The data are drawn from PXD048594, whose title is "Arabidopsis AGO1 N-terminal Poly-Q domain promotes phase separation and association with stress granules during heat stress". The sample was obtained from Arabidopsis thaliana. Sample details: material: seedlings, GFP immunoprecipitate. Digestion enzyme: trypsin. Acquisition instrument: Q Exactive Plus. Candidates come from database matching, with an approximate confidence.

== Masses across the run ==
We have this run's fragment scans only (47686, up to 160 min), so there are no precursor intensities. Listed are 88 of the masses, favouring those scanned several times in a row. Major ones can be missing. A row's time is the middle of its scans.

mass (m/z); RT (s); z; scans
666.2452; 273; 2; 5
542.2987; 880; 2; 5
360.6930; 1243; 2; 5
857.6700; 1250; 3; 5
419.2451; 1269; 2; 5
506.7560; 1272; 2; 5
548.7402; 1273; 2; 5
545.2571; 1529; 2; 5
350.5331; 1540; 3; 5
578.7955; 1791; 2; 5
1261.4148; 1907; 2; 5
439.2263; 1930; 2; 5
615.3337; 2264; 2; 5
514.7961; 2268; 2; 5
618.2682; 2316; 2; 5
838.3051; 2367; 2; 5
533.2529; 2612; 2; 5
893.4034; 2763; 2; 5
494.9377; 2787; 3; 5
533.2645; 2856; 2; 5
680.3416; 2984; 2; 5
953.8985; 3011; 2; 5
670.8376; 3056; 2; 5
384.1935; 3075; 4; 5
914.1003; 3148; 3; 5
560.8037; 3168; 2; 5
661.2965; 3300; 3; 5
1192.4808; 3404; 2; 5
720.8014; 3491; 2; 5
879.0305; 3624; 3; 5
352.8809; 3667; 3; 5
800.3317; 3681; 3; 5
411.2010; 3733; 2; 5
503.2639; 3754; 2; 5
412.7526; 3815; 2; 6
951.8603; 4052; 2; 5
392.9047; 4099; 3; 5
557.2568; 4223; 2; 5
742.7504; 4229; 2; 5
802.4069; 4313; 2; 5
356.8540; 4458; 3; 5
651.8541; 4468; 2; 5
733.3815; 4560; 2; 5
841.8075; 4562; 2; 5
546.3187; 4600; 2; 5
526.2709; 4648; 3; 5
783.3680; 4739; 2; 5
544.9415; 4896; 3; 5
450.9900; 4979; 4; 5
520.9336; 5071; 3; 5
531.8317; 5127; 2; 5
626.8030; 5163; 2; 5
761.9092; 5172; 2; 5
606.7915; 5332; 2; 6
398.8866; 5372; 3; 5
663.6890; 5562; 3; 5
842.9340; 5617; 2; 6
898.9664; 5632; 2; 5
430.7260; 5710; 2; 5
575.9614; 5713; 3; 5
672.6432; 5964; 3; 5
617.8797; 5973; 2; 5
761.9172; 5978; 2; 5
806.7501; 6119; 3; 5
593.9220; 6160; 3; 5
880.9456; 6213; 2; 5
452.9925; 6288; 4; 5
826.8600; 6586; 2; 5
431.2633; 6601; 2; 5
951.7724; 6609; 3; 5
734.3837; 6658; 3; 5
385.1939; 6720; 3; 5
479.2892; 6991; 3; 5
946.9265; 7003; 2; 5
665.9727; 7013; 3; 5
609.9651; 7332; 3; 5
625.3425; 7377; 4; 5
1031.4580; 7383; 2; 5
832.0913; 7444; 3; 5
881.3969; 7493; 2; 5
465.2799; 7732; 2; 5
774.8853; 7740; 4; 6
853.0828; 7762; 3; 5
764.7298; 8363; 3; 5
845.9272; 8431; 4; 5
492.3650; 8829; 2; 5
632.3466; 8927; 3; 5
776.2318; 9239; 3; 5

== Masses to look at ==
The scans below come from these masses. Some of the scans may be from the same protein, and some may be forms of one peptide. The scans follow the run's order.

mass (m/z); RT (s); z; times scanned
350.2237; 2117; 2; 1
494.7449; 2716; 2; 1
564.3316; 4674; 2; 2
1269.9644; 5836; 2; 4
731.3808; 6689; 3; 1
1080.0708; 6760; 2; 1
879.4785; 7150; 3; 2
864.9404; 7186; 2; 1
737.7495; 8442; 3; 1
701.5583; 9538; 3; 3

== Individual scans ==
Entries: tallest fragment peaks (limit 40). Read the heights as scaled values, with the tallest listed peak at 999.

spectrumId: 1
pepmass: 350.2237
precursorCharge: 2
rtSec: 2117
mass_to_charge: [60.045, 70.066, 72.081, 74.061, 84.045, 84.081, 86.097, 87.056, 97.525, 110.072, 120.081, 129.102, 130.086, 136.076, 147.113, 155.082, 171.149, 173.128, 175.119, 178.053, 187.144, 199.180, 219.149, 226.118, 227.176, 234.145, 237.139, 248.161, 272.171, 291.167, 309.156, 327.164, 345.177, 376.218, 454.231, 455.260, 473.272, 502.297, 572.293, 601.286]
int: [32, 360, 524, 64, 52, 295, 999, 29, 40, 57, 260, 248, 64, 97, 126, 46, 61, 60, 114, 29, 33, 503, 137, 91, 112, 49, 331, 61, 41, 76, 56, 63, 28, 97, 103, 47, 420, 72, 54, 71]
Match: LLPGATK (0.98)
Interpreted peaks: [(70.066, "immonium P"), (74.061, "immonium T"), (84.081, "immonium K-NH3"), (86.097, "immonium L/I"), (129.102, "y1-H2O"), (130.086, "y1-NH3"), (147.113, "y1"), (155.082, "PG internal"), (199.180, "a2"), (226.118, "PGA internal"), (227.176, "b2"), (237.139, "y5^2+"), (248.161, "y2"), (327.164, "PGAT internal"), (376.218, "y4"), (455.260, "y5-H2O"), (473.272, "y5")]

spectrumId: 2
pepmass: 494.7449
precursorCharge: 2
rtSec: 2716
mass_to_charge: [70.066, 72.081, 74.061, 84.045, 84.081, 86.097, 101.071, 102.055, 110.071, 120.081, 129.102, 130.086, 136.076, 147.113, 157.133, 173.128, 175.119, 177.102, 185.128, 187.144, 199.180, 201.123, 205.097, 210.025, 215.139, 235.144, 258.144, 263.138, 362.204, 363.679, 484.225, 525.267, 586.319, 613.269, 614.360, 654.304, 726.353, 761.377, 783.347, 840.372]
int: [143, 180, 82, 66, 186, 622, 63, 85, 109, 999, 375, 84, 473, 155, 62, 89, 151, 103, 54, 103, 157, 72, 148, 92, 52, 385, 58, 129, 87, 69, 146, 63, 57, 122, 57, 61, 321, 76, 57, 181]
Match: YVLEGHDR (0.99)
Interpreted peaks: [(72.081, "immonium V"), (84.045, "immonium E-H2O"), (86.097, "immonium L/I"), (102.055, "immonium E"), (110.071, "immonium H"), (136.076, "immonium Y"), (175.119, "y1"), (235.144, "a2"), (263.138, "b2"), (363.679, "y6^2+"), (484.225, "y4"), (613.269, "y5"), (726.353, "y6")]
Looks chimeric with: FGEEYSQK (2+), giving y1 147.113, b2 205.097, y3 362.204, y4 525.267, y5 654.304, y6 783.347, y7 840.372

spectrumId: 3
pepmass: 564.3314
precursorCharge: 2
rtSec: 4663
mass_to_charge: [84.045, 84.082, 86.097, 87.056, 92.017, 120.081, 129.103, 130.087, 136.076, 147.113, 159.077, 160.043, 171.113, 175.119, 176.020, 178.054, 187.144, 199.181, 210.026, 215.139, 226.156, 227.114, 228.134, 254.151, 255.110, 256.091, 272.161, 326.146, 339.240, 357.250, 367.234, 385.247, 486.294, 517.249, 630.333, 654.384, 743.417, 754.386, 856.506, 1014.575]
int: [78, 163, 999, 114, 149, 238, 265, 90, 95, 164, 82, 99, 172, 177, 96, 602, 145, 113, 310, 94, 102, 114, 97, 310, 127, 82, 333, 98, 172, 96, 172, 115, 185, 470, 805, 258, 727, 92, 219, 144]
Match: LGTLLINNNR (0.99)
Interpreted peaks: [(86.097, "immonium L/I"), (87.056, "immonium N"), (159.077, "GT internal"), (171.113, "b2"), (175.119, "y1"), (187.144, "TL-CO internal"), (215.139, "TL internal"), (228.134, "IN internal"), (254.151, "b3-H2O"), (272.161, "b3"), (357.250, "a4"), (367.234, "b4-H2O"), (385.247, "b4"), (517.249, "y4"), (630.333, "y5"), (743.417, "y6"), (856.506, "y7"), (1014.575, "y9")]

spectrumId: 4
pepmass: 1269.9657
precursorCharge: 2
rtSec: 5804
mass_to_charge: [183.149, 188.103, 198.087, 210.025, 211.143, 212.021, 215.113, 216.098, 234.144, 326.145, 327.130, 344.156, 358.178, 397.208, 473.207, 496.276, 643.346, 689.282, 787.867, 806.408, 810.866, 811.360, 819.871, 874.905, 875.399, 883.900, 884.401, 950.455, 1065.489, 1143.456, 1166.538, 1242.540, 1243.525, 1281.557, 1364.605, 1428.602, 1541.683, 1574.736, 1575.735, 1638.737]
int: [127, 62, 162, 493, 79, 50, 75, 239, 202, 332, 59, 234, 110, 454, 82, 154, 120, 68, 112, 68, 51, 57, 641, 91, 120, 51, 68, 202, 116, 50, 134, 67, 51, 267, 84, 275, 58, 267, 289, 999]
Match: not identified

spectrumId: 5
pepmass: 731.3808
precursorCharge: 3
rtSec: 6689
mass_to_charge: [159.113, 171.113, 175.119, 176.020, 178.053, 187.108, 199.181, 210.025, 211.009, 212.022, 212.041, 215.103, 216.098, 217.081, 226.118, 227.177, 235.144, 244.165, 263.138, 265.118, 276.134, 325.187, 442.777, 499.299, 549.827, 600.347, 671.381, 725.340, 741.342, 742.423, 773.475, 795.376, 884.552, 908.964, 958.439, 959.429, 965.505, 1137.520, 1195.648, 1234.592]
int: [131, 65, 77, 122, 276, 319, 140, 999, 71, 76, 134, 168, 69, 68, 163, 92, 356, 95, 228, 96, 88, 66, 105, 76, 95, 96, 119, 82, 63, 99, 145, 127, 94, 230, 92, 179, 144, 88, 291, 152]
Match: VYIGSFSDKPINEAATGPIGR (0.90)
Interpreted peaks: [(175.119, "y1"), (235.144, "a2"), (263.138, "b2"), (325.187, "PIN internal"), (499.299, "y5"), (600.347, "y6"), (671.381, "y7"), (742.423, "y8"), (908.964, "y18^2+"), (965.505, "y19^2+"), (1195.648, "y12")]

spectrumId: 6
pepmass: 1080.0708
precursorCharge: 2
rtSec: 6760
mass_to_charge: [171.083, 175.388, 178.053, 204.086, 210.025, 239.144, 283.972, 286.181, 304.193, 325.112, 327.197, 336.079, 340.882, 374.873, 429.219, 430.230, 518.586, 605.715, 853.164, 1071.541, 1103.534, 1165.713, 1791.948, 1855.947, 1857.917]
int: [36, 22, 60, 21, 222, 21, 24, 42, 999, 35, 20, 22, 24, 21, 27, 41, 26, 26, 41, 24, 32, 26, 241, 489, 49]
Match: no reliable match

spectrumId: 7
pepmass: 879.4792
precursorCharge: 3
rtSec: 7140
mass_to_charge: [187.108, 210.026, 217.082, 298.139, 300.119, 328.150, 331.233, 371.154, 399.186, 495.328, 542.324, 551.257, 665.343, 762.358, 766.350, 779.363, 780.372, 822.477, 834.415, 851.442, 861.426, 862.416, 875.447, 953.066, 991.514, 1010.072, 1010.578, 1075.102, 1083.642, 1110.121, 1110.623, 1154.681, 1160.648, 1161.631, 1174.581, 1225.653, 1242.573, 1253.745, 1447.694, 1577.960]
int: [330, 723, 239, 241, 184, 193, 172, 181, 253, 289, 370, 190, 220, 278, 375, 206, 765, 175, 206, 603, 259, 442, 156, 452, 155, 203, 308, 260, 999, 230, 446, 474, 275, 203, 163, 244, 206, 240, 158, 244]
Match: VSETAENPETPKVVAPTAEQILAIK picked at isotope +1 (0.85)
Interpreted peaks: [(187.108, "b2"), (298.139, "b3-H2O"), (328.150, "PET internal"), (331.233, "y3"), (399.186, "b4-H2O"), (495.328, "PKVVA internal"), (542.324, "y10^2+"), (953.066, "y18^2+"), (1010.072, "y19^2+"), (1010.578, "y19^2+ isotope"), (1083.642, "y10"), (1110.121, "y21^2+"), (1110.623, "y21^2+ isotope"), (1154.681, "y11"), (1160.648, "y22^2+"), (1253.745, "y12"), (1577.960, "y15")]

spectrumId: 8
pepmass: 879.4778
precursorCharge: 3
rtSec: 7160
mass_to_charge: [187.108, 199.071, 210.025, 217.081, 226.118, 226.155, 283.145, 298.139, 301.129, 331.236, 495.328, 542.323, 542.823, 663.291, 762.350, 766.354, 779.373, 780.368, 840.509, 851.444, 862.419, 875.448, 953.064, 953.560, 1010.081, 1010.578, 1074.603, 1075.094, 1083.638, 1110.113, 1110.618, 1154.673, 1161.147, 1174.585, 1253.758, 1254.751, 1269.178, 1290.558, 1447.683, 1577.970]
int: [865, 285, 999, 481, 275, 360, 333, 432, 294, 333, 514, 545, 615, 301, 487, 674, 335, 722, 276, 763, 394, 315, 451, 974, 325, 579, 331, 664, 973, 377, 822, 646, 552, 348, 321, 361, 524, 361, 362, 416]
Match: VSETAENPETPKVVAPTAEQILAIK picked at isotope +1 (0.75); alternatively VSETAEN(+0.98)PETPKVVAPTAEQILAIK (0.10)
Either deamidation, or the instrument picked a heavier isotope.
Interpreted peaks, assuming the first: [(187.108, "b2"), (298.139, "b3-H2O"), (331.236, "y3"), (495.328, "PKVVA internal"), (542.323, "y10^2+"), (542.823, "y10^2+ isotope"), (953.064, "y18^2+"), (953.560, "y18^2+ isotope"), (1010.081, "y19^2+"), (1010.578, "y19^2+ isotope"), (1074.603, "y20^2+"), (1083.638, "y10"), (1110.113, "y21^2+"), (1110.618, "y21^2+ isotope"), (1154.673, "y11"), (1253.758, "y12"), (1254.751, "y12 isotope"), (1577.970, "y15")]

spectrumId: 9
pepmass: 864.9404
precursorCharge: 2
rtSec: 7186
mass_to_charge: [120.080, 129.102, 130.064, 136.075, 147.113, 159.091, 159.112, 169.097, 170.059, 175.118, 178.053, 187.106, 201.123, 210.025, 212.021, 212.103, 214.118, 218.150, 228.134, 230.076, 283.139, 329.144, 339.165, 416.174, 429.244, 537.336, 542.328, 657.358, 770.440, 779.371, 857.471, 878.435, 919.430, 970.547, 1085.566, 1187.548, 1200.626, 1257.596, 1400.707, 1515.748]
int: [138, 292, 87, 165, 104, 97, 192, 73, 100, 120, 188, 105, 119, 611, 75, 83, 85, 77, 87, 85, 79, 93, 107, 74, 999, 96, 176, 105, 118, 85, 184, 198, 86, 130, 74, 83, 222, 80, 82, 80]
Match: VNDSLDDLSLDIPNAK (0.99)
Interpreted peaks: [(129.102, "y1-H2O"), (147.113, "y1"), (201.123, "y2-NH3"), (212.103, "PN internal"), (214.118, "b2"), (218.150, "y2"), (230.076, "ND internal"), (283.139, "PNA internal"), (329.144, "b3"), (416.174, "b4"), (429.244, "y4"), (542.328, "y5"), (657.358, "y6"), (770.440, "y7"), (857.471, "y8"), (970.547, "y9"), (1085.566, "y10"), (1187.548, "b11"), (1200.626, "y11"), (1400.707, "y13"), (1515.748, "y14")]

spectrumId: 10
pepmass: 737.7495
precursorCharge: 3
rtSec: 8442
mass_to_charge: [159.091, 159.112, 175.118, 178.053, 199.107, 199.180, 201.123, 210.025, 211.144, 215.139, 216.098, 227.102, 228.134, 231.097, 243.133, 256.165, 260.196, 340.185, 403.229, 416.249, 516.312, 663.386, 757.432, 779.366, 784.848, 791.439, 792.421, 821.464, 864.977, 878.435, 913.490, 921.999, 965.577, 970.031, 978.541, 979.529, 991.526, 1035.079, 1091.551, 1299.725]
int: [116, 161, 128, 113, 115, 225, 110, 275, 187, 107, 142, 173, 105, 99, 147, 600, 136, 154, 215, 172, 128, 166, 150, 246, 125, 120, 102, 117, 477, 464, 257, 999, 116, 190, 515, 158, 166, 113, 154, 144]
Match: AAIINSQTIEEIARLEQALK (0.90)
Interpreted peaks: [(215.139, "TI internal"), (216.098, "SQ internal"), (228.134, "IN internal"), (243.133, "IE internal"), (256.165, "b3"), (260.196, "y2"), (757.432, "y13^2+"), (821.464, "y14^2+"), (864.977, "y15^2+"), (913.490, "y16-NH3^2+"), (921.999, "y16^2+"), (970.031, "y17-NH3^2+"), (978.541, "y17^2+"), (1035.079, "y18^2+"), (1299.725, "y11")]

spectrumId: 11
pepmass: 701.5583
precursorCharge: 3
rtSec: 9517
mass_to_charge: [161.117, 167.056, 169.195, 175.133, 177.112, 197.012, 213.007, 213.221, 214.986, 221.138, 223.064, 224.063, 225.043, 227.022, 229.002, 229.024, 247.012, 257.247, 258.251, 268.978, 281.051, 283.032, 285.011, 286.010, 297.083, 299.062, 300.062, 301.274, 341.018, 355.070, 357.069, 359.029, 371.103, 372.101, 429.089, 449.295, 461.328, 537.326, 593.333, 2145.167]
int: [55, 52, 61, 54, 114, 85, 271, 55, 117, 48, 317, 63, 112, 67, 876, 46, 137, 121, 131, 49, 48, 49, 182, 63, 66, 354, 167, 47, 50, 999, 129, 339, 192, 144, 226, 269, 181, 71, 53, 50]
Match: unknown

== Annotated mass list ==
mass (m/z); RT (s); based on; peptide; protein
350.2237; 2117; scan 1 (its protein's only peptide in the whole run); LLPGATK; NUDT3 (rests on one peptide)
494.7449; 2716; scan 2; YVLEGHDR; At1g62020 (or a close relative)
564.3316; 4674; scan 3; LGTLLINNNR; U2A'
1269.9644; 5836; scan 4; unassigned; -
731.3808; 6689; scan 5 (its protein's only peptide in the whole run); VYIGSFSDKPINEAATGPIGR; EHD1 (rests on one peptide)
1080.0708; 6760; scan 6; unassigned; -
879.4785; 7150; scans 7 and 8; VSETAENPETPKVVAPTAEQILAIK picked at isotope +1; U2A'
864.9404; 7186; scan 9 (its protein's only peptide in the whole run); VNDSLDDLSLDIPNAK; MRF1 (rests on one peptide)
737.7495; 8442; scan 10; AAIINSQTIEEIARLEQALK; U2A'
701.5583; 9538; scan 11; unassigned; -

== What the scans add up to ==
- Scans 3, 7, 8 and 10: 3 peptides of U2 small nuclear ribonucleoprotein A' (U2A', P43333). These scans cover residues 66-75 and 182-226 of its 249 residues.